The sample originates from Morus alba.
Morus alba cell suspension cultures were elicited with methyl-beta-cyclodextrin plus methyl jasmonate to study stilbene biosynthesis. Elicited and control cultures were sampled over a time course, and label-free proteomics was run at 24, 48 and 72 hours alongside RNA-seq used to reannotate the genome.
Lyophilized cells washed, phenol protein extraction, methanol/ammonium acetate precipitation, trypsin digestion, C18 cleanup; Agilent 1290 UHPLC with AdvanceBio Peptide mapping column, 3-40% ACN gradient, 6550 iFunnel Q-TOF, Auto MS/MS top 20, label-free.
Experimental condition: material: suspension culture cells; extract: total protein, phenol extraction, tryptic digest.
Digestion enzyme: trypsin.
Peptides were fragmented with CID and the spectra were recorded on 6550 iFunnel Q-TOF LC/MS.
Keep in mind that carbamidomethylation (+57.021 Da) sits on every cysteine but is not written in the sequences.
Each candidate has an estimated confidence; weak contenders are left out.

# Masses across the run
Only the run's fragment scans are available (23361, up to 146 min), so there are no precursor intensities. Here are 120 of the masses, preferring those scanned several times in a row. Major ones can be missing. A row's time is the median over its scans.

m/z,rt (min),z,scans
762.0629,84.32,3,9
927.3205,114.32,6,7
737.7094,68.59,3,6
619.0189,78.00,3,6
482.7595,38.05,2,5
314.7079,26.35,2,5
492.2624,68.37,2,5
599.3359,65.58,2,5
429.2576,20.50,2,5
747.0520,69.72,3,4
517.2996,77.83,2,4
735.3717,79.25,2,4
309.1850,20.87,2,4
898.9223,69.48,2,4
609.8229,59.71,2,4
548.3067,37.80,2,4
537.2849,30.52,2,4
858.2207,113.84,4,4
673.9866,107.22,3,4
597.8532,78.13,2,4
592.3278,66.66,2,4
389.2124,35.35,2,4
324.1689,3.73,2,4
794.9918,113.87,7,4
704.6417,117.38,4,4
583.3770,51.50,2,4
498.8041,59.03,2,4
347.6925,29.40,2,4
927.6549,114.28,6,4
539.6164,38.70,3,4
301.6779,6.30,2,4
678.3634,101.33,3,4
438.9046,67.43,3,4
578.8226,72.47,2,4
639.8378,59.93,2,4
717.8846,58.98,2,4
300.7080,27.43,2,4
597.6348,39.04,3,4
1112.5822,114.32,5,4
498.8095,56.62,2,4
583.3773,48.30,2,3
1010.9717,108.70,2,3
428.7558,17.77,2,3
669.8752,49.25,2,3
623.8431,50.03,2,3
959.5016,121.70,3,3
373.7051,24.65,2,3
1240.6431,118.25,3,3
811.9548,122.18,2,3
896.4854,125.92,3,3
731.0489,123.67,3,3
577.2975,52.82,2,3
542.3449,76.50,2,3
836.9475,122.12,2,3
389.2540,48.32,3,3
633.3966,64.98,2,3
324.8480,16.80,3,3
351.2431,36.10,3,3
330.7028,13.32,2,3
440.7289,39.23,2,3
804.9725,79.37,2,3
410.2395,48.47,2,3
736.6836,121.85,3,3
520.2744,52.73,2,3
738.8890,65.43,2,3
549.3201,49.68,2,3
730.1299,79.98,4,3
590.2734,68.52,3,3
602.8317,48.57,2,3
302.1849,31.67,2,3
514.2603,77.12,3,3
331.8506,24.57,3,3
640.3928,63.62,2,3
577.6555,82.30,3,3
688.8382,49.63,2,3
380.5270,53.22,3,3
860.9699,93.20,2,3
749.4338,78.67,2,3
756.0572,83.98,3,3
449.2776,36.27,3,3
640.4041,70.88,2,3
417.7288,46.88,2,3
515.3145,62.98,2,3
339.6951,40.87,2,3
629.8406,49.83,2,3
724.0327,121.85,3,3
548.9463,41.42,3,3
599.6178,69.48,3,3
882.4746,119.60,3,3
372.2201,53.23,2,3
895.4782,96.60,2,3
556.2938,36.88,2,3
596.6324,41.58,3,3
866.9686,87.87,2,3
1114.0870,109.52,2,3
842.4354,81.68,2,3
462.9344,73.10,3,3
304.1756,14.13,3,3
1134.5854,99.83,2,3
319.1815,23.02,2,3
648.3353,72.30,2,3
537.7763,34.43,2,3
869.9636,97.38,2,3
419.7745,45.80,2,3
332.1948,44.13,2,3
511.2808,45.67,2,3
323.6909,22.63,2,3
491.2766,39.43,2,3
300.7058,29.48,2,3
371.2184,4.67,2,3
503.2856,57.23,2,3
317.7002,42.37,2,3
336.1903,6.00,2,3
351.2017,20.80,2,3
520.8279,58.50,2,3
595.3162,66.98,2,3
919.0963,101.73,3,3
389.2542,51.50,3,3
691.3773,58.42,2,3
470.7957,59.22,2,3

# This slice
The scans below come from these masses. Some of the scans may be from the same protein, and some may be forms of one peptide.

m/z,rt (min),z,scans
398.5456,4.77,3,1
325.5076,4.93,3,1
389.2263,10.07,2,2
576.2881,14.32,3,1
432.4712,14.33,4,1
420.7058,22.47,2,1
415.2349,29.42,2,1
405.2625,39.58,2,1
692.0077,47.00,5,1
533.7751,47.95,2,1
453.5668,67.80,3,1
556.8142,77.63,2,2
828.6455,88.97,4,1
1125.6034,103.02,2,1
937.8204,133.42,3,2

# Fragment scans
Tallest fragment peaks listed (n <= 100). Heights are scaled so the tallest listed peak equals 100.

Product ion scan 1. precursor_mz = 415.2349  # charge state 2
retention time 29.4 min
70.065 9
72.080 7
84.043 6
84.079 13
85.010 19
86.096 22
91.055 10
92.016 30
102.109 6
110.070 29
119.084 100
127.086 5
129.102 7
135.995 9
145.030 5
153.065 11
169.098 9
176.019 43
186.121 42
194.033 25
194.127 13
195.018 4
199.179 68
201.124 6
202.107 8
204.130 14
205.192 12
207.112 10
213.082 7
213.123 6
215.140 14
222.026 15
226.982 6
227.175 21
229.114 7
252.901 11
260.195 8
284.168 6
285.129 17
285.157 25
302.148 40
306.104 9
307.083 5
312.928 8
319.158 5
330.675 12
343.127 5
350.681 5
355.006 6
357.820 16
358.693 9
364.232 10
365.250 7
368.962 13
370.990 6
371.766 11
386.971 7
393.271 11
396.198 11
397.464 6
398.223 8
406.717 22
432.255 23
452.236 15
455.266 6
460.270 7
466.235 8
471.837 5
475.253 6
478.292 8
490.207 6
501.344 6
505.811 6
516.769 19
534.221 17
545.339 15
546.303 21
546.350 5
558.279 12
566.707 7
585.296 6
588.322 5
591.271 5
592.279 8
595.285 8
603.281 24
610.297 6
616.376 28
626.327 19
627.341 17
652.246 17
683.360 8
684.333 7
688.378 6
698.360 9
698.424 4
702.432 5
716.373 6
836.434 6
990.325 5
Possible sequences: {"LIHFDGK": "99%"}
Protein: Protein disulfide-isomerase (L484_007658, W9RV77, Morus notabilis)
Identified fragments: 86.096 -> imm(L/I), 110.070 -> imm(H), 129.102 -> y(1)-H2O, 199.179 -> a(2), 204.130 -> y(2), 227.175 -> b(2), 302.148 -> y(5)^2, 319.158 -> y(3), 358.693 -> y(6)^2, 364.232 -> b(3), 406.717 -> prec-NH3^2, 466.235 -> y(4), 603.281 -> y(5), 626.327 -> b(5), 683.360 -> b(6), 698.360 -> y(6)-H2O, 716.373 -> y(6)

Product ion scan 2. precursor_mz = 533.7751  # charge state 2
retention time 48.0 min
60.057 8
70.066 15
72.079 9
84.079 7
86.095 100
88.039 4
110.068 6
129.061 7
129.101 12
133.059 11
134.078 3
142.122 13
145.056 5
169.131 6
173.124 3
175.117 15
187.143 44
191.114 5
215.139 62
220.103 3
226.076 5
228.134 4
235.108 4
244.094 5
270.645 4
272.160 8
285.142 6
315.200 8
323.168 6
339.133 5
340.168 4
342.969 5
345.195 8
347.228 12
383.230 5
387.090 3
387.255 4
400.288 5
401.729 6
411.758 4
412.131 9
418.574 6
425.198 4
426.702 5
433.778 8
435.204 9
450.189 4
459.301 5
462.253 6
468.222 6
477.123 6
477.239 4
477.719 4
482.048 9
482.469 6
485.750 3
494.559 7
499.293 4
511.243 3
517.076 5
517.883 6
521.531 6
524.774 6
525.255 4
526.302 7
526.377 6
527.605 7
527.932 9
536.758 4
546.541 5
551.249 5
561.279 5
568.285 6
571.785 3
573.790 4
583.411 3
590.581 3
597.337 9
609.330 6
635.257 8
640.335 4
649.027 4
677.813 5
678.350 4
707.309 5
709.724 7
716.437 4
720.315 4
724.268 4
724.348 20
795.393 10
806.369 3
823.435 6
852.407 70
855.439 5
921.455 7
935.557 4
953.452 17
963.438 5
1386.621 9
Possible sequences: {"LTGADFDSLK": "99%"}
Protein: RNA-binding protein 8A (L484_015324, W9RID6, Morus notabilis)
Identified fragments: 84.079 -> imm(K-NH3), 86.095 -> imm(L/I), 88.039 -> imm(D), 129.101 -> y(1)-H2O, 187.143 -> a(2), 215.139 -> b(2), 244.094 -> internal-GAD, 272.160 -> b(3), 347.228 -> y(3), 426.702 -> y(8)^2, 462.253 -> y(4), 468.222 -> y(9)-H2O^2, 477.239 -> y(9)^2, 524.774 -> prec-H2O^2, 525.255 -> prec-NH3^2, 609.330 -> y(5), 720.315 -> b(7), 724.348 -> y(6), 795.393 -> y(7), 852.407 -> y(8), 953.452 -> y(9)

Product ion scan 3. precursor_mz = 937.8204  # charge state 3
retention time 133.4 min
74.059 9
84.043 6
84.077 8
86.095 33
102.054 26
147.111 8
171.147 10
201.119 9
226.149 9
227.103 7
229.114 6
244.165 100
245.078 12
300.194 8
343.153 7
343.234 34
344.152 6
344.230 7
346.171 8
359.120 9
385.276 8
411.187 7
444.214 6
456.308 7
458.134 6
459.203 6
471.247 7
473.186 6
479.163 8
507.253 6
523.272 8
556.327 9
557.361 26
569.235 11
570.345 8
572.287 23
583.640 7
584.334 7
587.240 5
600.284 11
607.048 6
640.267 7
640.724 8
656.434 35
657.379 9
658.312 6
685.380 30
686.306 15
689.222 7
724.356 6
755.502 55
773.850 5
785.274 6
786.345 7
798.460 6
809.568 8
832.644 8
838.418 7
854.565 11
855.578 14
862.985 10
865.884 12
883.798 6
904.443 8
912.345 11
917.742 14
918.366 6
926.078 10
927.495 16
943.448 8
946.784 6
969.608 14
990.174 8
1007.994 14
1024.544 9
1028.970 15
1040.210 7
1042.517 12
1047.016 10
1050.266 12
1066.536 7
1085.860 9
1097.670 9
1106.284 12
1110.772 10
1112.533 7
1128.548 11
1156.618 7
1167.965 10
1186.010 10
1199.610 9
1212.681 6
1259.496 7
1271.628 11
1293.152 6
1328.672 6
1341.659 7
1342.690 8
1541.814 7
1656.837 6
Possible sequences: {"LDITELLEDLDAEEDENVVVTLVPK": "99%"}
Protein: Polyphenol oxidase (L484_012131, W9RDC2, Morus notabilis)
Identified fragments: 74.059 -> y(1)^2, 84.043 -> imm(E-H2O), 86.095 -> imm(L/I), 102.054 -> imm(E), 147.111 -> y(1), 229.114 -> b(2), 244.165 -> y(2), 343.234 -> y(3), 359.120 -> internal-DEN, 473.186 -> internal-EDLD, 557.361 -> y(5), 572.287 -> b(5), 656.434 -> y(6), 657.379 -> a(6), 685.380 -> b(6), 755.502 -> y(7), 798.460 -> b(7), 854.565 -> y(8), 927.495 -> b(8), 1042.517 -> b(9), 1097.670 -> y(10), 1212.681 -> y(11), 1341.659 -> b(12), 1541.814 -> y(14), 1656.837 -> y(15)

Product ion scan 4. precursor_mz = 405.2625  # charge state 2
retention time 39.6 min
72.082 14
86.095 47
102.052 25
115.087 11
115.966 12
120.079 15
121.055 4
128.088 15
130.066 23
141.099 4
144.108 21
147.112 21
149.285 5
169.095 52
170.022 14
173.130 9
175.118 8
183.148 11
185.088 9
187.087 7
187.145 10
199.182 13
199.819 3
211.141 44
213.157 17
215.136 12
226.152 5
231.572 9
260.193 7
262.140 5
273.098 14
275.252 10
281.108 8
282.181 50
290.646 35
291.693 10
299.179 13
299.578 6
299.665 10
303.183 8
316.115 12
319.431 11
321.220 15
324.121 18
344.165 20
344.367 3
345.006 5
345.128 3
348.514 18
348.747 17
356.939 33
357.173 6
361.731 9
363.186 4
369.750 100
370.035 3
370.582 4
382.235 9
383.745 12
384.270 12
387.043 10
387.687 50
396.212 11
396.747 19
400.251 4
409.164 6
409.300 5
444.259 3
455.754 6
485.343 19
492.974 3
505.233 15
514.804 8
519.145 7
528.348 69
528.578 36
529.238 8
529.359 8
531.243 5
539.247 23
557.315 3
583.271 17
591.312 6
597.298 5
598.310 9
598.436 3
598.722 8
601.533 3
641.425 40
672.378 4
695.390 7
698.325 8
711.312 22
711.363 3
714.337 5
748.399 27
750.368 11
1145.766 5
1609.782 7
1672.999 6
Possible sequences: {"APLPK(carb)LK": "85%"}
Protein: RNA-binding protein 8A (L484_015324, W9RID6, Morus notabilis)
Identified fragments: 86.095 -> imm(L/I), 141.099 -> a(2), 147.112 -> y(1), 169.095 -> b(2), 260.193 -> y(2), 282.181 -> b(3), 321.220 -> y(5)^2, 369.750 -> y(6)^2, 396.747 -> prec-NH3^2, 528.348 -> y(4), 641.425 -> y(5)

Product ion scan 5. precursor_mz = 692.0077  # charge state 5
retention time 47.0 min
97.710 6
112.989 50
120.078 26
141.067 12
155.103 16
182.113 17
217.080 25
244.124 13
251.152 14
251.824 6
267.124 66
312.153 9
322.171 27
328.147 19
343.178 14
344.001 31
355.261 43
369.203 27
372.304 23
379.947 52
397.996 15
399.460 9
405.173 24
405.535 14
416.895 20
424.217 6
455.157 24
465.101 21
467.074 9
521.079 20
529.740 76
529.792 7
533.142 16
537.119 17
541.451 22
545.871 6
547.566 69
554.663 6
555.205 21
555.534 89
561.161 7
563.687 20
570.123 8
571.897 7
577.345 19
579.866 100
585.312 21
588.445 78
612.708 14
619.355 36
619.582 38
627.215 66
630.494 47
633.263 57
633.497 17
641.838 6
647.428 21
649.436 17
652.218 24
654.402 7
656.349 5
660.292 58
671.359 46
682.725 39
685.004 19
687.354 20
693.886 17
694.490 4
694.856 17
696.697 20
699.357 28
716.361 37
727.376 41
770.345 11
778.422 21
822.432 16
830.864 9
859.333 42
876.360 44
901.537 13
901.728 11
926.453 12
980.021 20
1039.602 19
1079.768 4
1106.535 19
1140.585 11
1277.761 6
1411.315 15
Possible sequences: unidentified

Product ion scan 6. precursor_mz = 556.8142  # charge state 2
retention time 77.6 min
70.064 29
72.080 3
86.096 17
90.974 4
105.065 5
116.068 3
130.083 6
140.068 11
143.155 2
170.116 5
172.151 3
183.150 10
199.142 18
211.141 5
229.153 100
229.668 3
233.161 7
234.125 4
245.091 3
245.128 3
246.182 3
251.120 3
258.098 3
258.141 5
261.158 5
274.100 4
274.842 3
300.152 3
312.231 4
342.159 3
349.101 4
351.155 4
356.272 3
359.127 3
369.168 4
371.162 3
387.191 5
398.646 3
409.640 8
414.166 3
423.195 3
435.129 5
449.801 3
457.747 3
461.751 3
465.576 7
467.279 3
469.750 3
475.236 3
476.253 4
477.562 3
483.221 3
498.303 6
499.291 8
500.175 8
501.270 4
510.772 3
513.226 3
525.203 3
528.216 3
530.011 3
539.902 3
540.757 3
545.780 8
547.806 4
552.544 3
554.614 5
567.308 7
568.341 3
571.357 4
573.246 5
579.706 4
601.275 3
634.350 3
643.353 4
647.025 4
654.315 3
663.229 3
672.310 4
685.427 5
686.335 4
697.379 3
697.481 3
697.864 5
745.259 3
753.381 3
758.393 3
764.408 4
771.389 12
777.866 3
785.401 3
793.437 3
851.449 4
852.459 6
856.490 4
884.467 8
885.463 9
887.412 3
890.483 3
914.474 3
Possible sequences: unidentified

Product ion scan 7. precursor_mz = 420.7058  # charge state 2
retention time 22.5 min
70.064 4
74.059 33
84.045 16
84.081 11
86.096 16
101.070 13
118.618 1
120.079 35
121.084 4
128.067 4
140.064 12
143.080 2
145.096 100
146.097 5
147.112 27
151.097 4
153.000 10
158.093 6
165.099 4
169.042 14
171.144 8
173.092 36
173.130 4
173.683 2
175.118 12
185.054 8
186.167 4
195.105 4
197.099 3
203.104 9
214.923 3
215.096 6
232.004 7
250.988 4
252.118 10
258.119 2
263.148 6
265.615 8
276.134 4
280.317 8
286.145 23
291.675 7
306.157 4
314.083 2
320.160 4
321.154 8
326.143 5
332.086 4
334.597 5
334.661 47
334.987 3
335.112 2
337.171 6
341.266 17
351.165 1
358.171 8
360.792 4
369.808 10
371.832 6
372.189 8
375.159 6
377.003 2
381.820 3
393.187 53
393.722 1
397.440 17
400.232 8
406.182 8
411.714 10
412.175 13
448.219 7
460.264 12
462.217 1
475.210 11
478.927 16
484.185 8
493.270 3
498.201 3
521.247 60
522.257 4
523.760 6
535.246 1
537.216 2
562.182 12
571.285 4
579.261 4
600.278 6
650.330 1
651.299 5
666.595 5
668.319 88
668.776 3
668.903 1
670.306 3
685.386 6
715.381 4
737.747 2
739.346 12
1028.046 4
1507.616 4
Possible sequences: {"TAFQSMR": "99%"}
Protein: EF-hand domain-containing protein (L484_002674, W9RFZ5, Morus notabilis)
Identified fragments: 74.059 -> a(1), 84.045 -> imm(Q-NH3), 101.070 -> imm(Q), 120.079 -> imm(F), 121.084 -> imm(F) iso1, 145.096 -> a(2), 146.097 -> a(2) iso1, 158.093 -> y(1)-NH3, 173.092 -> b(2), 175.118 -> y(1), 276.134 -> internal-FQ, 306.157 -> y(2), 320.160 -> b(3), 326.143 -> y(5)-NH3^2, 334.661 -> y(5)^2, 393.187 -> y(3), 448.219 -> b(4), 521.247 -> y(4), 535.246 -> b(5), 651.299 -> y(5)-NH3, 668.319 -> y(5), 739.346 -> y(6)

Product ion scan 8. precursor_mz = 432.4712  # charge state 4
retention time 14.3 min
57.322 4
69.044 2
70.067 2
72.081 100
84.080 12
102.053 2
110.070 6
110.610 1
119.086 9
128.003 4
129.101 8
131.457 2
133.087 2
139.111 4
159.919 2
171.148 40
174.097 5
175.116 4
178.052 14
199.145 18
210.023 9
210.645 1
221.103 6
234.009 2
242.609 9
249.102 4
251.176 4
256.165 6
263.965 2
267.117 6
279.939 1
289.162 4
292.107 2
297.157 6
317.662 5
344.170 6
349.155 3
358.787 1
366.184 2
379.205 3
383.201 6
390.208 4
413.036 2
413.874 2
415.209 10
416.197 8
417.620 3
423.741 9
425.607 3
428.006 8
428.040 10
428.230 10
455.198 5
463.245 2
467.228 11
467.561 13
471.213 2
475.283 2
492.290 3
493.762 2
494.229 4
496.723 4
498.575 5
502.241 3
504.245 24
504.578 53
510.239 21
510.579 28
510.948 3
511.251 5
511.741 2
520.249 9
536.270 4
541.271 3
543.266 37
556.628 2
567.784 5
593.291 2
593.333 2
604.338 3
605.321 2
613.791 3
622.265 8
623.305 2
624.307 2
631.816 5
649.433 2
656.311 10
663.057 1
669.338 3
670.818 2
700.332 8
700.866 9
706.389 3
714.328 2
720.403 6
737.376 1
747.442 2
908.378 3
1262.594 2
Possible sequences: {"VVEHQIIHDHETNR": "99%"}
Protein: Heterogeneous nuclear ribonucleoprotein 27C (L484_014869, W9S209, Morus notabilis)
Identified fragments: 72.081 -> imm(V), 110.070 -> imm(H), 171.148 -> a(2), 175.116 -> y(1), 199.145 -> b(2), 289.162 -> y(2), 297.157 -> b(5)^2, 379.205 -> internal-HQI, 390.208 -> y(3), 467.228 -> y(11)^3, 467.561 -> y(11)^3 iso1, 492.290 -> internal-HQII, 502.241 -> y(8)-H2O^2, 510.239 -> y(12)^3, 510.579 -> y(12)^3 iso1, 511.251 -> y(8)^2, 543.266 -> y(13)^3, 567.784 -> y(9)^2, 623.305 -> y(10)-NH3^2, 631.816 -> y(10)^2, 656.311 -> y(5), 669.338 -> b(11)^2, 700.332 -> y(11)^2, 706.389 -> b(6)

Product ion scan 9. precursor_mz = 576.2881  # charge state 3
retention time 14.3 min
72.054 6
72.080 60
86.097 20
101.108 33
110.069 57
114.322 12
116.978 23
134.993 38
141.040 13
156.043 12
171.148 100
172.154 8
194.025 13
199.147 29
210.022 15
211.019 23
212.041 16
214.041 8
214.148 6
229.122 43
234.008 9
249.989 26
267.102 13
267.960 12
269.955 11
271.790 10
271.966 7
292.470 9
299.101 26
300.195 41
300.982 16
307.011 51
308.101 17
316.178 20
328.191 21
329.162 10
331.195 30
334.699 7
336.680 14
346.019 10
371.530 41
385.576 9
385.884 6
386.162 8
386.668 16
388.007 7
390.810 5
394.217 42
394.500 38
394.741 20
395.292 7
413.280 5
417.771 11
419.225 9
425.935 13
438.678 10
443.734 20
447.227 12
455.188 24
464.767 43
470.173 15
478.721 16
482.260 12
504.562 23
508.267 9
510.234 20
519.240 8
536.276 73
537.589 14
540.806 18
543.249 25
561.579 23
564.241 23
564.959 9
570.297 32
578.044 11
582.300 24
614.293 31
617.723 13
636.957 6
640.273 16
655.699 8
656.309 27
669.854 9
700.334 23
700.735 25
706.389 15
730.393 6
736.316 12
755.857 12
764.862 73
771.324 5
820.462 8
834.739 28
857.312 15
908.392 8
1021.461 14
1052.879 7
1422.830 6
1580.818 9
The same neutral mass as scan 8, at another charge and at about the same time. The peaks in common include scan 8's b(2), b(6), y(5) and y(11)^2.
Possible sequences: {"VVEHQIIHDHETNR": "85%"}
Protein: Heterogeneous nuclear ribonucleoprotein 27C (L484_014869, W9S209, Morus notabilis)
Identified fragments: 72.080 -> imm(V), 86.097 -> imm(L/I), 110.069 -> imm(H), 171.148 -> a(2), 172.154 -> a(2) iso1, 199.147 -> b(2), 300.195 -> a(3), 328.191 -> b(3), 447.227 -> b(4)-H2O, 519.240 -> y(4), 536.276 -> b(9)^2, 570.297 -> prec-H2O^3, 656.309 -> y(5), 700.334 -> y(11)^2, 706.389 -> b(6), 755.857 -> y(12)-H2O^2, 764.862 -> y(12)^2, 771.324 -> y(6), 908.392 -> y(7), 1021.461 -> y(8)

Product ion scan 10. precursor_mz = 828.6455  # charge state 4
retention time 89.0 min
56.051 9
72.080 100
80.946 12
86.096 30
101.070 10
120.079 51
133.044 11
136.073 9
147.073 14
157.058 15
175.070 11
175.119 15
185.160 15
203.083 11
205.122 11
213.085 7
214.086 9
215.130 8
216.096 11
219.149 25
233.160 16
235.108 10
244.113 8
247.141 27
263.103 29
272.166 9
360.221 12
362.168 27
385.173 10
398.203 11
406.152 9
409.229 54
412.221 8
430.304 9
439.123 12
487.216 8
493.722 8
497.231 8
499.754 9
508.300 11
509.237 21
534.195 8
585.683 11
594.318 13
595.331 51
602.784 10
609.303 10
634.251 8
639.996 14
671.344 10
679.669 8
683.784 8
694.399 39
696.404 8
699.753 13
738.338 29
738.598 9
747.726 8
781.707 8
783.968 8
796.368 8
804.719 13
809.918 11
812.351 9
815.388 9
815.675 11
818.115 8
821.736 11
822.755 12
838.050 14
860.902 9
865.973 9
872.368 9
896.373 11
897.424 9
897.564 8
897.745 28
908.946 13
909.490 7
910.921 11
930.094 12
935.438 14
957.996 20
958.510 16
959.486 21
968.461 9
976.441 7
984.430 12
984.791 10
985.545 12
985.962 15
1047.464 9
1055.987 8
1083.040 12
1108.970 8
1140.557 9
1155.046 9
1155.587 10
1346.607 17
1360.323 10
Possible sequences: {"FDVFINDEDDALTGPDKSEFAGSFVSVPHR": "90%"}
Protein: Polyphenol oxidase (L484_012131, W9RDC2, Morus notabilis)
Identified fragments: 72.080 -> imm(V), 86.096 -> imm(L/I), 120.079 -> imm(F), 175.119 -> y(1), 205.122 -> y(3)^2, 216.096 -> internal-AGS, 235.108 -> a(2), 263.103 -> b(2), 362.168 -> b(3), 398.203 -> internal-GPDK, 409.229 -> y(3), 508.300 -> y(4), 509.237 -> b(4), 595.331 -> y(5), 639.996 -> y(18)^3, 694.399 -> y(6), 897.424 -> y(25)^3, 908.946 -> y(17)^2, 959.486 -> y(18)^2

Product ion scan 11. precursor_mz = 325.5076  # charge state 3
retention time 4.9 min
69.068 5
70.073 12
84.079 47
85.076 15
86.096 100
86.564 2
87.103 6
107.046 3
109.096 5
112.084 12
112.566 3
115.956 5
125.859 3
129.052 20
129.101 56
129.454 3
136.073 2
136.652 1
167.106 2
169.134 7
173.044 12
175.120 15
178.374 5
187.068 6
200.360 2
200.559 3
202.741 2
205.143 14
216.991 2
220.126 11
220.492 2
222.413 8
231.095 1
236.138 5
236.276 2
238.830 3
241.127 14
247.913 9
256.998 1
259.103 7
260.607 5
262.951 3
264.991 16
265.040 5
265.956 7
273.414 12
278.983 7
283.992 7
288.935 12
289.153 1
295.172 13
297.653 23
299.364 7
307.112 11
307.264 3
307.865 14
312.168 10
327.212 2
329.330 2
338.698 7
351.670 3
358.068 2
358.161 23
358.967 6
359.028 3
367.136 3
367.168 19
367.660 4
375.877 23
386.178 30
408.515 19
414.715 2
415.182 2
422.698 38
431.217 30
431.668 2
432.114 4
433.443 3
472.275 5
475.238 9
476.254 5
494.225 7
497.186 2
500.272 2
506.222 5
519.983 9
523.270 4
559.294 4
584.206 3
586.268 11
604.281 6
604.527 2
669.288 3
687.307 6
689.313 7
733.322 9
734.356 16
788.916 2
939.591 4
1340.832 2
Possible sequences: {"IKEEYHR": "60%"}
Protein: Annexin (L484_022108, W9QYY2, Morus notabilis), if the peptide is right
Identified fragments: 86.096 -> imm(L/I), 136.073 -> imm(Y), 175.120 -> y(1), 358.161 -> y(5)-H2O^2, 367.168 -> y(5)^2, 422.698 -> y(6)-NH3^2, 431.217 -> y(6)^2, 472.275 -> a(4), 475.238 -> y(3), 500.272 -> b(4), 586.268 -> y(4)-H2O, 604.281 -> y(4), 733.322 -> y(5)

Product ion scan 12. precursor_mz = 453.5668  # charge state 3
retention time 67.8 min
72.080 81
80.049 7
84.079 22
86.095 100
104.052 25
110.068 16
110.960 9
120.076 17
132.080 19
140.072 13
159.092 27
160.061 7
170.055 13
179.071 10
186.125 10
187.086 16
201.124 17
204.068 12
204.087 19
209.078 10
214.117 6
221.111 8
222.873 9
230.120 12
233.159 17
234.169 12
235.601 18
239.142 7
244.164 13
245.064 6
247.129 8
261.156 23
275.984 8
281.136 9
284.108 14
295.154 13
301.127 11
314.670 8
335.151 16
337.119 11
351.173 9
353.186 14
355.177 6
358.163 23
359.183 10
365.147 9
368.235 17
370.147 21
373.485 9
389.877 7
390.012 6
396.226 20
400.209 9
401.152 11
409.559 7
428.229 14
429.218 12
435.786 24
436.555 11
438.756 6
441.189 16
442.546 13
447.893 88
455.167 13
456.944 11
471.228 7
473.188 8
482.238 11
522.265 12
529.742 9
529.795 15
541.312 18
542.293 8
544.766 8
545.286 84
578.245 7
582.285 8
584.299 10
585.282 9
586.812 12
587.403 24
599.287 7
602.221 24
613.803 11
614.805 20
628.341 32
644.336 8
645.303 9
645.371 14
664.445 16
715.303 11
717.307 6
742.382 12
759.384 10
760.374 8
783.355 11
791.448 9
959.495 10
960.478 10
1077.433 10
Possible sequences: {"WNVSLMSLSGHK": "99%"}
Protein: cysteine desulfurase (L484_007761, W9RYP8, Morus notabilis)
Identified fragments: 72.080 -> imm(V), 86.095 -> imm(L/I), 104.052 -> imm(M), 110.068 -> imm(H), 159.092 -> imm(W), 284.108 -> b(2)-NH3, 301.127 -> b(2), 314.670 -> y(6)^2, 428.229 -> y(4), 447.893 -> prec-NH3^3, 529.795 -> y(10)^2, 541.312 -> y(5), 586.812 -> y(11)^2, 628.341 -> y(6), 759.384 -> y(7), 959.495 -> y(9)

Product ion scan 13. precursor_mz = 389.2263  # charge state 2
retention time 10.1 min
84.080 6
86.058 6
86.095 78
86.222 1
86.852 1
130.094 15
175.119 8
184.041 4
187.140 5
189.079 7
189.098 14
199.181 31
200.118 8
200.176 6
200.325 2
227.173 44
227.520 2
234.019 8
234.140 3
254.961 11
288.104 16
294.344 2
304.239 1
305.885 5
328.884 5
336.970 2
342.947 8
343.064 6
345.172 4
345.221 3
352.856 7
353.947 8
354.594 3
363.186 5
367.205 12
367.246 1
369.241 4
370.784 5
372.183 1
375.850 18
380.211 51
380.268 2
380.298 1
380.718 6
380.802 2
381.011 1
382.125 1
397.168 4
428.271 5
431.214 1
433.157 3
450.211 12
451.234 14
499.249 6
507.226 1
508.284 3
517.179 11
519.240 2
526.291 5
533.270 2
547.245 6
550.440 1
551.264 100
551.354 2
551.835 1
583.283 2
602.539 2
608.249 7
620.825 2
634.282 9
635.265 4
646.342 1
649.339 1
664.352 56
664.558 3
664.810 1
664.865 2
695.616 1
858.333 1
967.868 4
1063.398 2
Possible sequences: {"ILTSESK": "85%"}
Protein: Protein disulfide-isomerase (L484_007658, W9RV77, Morus notabilis)
Identified fragments: 84.080 -> imm(K-NH3), 86.095 -> imm(L/I), 199.181 -> a(2), 227.173 -> b(2), 234.140 -> y(2), 345.172 -> y(3)-H2O, 363.186 -> y(3), 380.211 -> prec-H2O^2, 450.211 -> y(4), 526.291 -> b(5)-H2O, 551.264 -> y(5), 646.342 -> y(6)-H2O, 664.352 -> y(6)

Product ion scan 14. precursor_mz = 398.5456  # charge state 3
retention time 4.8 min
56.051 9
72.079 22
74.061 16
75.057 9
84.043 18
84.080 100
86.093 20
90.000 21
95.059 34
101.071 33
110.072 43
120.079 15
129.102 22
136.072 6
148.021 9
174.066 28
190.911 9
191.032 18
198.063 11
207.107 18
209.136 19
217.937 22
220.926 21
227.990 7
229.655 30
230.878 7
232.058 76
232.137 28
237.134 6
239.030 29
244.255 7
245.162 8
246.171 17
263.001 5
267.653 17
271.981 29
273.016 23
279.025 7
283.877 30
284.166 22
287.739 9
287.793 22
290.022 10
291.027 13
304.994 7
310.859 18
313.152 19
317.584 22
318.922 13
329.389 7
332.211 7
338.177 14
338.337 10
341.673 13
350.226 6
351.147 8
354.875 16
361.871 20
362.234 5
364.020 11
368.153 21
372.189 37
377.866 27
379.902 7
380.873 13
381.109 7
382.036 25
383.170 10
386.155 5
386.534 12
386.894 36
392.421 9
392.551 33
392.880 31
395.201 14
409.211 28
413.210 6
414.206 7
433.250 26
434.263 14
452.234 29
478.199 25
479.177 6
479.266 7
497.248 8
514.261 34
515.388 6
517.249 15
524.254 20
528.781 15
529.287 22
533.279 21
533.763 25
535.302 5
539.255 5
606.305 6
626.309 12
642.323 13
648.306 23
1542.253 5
Possible sequences: {"HVITTQTEHK": "98%"}
Protein: cysteine desulfurase (L484_007761, W9RYP8, Morus notabilis)
Identified fragments: 72.079 -> imm(V), 74.061 -> y(1)^2, 84.043 -> imm(E-H2O), 84.080 -> imm(K-NH3), 101.071 -> imm(Q), 110.072 -> imm(H), 129.102 -> y(1)-H2O, 207.107 -> y(3)^2, 209.136 -> a(2), 237.134 -> b(2), 267.653 -> b(5)-H2O^2, 313.152 -> y(5)-NH3^2, 332.211 -> b(3)-H2O, 368.153 -> internal-TEH, 372.189 -> y(6)^2, 392.551 -> prec-H2O^3, 395.201 -> y(3)-H2O, 413.210 -> y(3), 414.206 -> y(7)-NH3^2, 433.250 -> b(4)-H2O, 514.261 -> y(4), 524.254 -> b(9)^2, 528.781 -> y(9)^2, 642.323 -> y(5)

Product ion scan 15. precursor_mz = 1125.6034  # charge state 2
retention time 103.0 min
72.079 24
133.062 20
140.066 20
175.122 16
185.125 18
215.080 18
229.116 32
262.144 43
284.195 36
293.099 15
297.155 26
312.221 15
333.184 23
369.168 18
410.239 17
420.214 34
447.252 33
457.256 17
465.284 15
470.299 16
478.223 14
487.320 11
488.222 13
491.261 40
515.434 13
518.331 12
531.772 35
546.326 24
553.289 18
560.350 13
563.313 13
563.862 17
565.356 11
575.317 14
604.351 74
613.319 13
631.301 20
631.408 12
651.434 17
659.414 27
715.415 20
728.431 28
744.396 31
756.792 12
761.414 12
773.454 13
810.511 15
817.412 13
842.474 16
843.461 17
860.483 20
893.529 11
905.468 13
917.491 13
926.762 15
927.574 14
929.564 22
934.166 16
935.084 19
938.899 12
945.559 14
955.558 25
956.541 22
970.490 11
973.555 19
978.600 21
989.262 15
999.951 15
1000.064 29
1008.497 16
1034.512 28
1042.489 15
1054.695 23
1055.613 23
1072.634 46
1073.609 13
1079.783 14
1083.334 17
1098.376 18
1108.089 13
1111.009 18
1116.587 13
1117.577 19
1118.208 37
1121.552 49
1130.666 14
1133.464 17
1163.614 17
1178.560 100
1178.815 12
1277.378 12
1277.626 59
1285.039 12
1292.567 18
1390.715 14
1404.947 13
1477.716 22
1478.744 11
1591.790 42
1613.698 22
Possible sequences: {"VVLAYLNSLVGSESDVLASASR": "99%"}
Protein: Protein disulfide-isomerase (L484_007658, W9RV77, Morus notabilis)
Identified fragments: 72.079 -> imm(V), 175.122 -> y(1), 284.195 -> internal-VLA, 333.184 -> y(3), 420.214 -> y(4), 491.261 -> y(5), 518.331 -> a(5), 546.326 -> b(5), 604.351 -> y(6), 659.414 -> b(6), 773.454 -> b(7), 842.474 -> b(8)-H2O, 843.461 -> b(8)-NH3, 860.483 -> b(8), 905.468 -> y(9), 955.558 -> b(9)-H2O, 956.541 -> b(9)-NH3, 973.555 -> b(9), 1034.512 -> y(10), 1055.613 -> b(10)-NH3, 1072.634 -> b(10), 1116.587 -> prec-H2O^2, 1121.552 -> y(11), 1178.560 -> y(12), 1277.626 -> y(13), 1390.715 -> y(14), 1591.790 -> y(16)

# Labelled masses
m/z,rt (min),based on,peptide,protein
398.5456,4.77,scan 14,HVITTQTEHK,cysteine desulfurase (W9RYP8)
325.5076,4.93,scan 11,IKEEYHR (uncertain),"Annexin (W9QYY2), if the peptide is right"
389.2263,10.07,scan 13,ILTSESK,Protein disulfide-isomerase (W9RV77)
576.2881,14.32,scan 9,VVEHQIIHDHETNR,Heterogeneous nuclear ribonucleoprotein 27C (W9S209)
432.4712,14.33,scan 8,VVEHQIIHDHETNR,Heterogeneous nuclear ribonucleoprotein 27C (W9S209)
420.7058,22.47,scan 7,TAFQSMR,EF-hand domain-containing protein (W9RFZ5)
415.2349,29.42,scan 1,LIHFDGK,Protein disulfide-isomerase (W9RV77)
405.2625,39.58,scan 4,APLPK(carb)LK,RNA-binding protein 8A (W9RID6)
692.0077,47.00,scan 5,unknown,-
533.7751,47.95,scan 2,LTGADFDSLK,RNA-binding protein 8A (W9RID6)
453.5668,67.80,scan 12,WNVSLMSLSGHK,cysteine desulfurase (W9RYP8)
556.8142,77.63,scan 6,unknown,-
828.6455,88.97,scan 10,FDVFINDEDDALTGPDKSEFAGSFVSVPHR,Polyphenol oxidase (W9RDC2)
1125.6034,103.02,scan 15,VVLAYLNSLVGSESDVLASASR,Protein disulfide-isomerase (W9RV77)
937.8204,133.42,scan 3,LDITELLEDLDAEEDENVVVTLVPK,Polyphenol oxidase (W9RDC2)

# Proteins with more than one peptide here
- Scans 1, 13 and 15: 3 peptides of Protein disulfide-isomerase (L484_007658, W9RV77, Morus notabilis). These scans cover residues 216-244 and 284-290 of its 583 residues.
- Scans 2 and 4: 2 peptides of RNA-binding protein 8A (L484_015324, W9RID6, Morus notabilis). These scans cover residues 35-41 and 76-85 of its 193 residues.
- Scans 3 and 10: 2 peptides of Polyphenol oxidase (L484_012131, W9RDC2, Morus notabilis). These scans cover residues 518-547 and 560-584 of its 601 residues.
- Scans 12 and 14: 2 peptides of cysteine desulfurase (L484_007761, W9RYP8, Morus notabilis). These scans cover residues 149-158 and 248-259 of its 458 residues.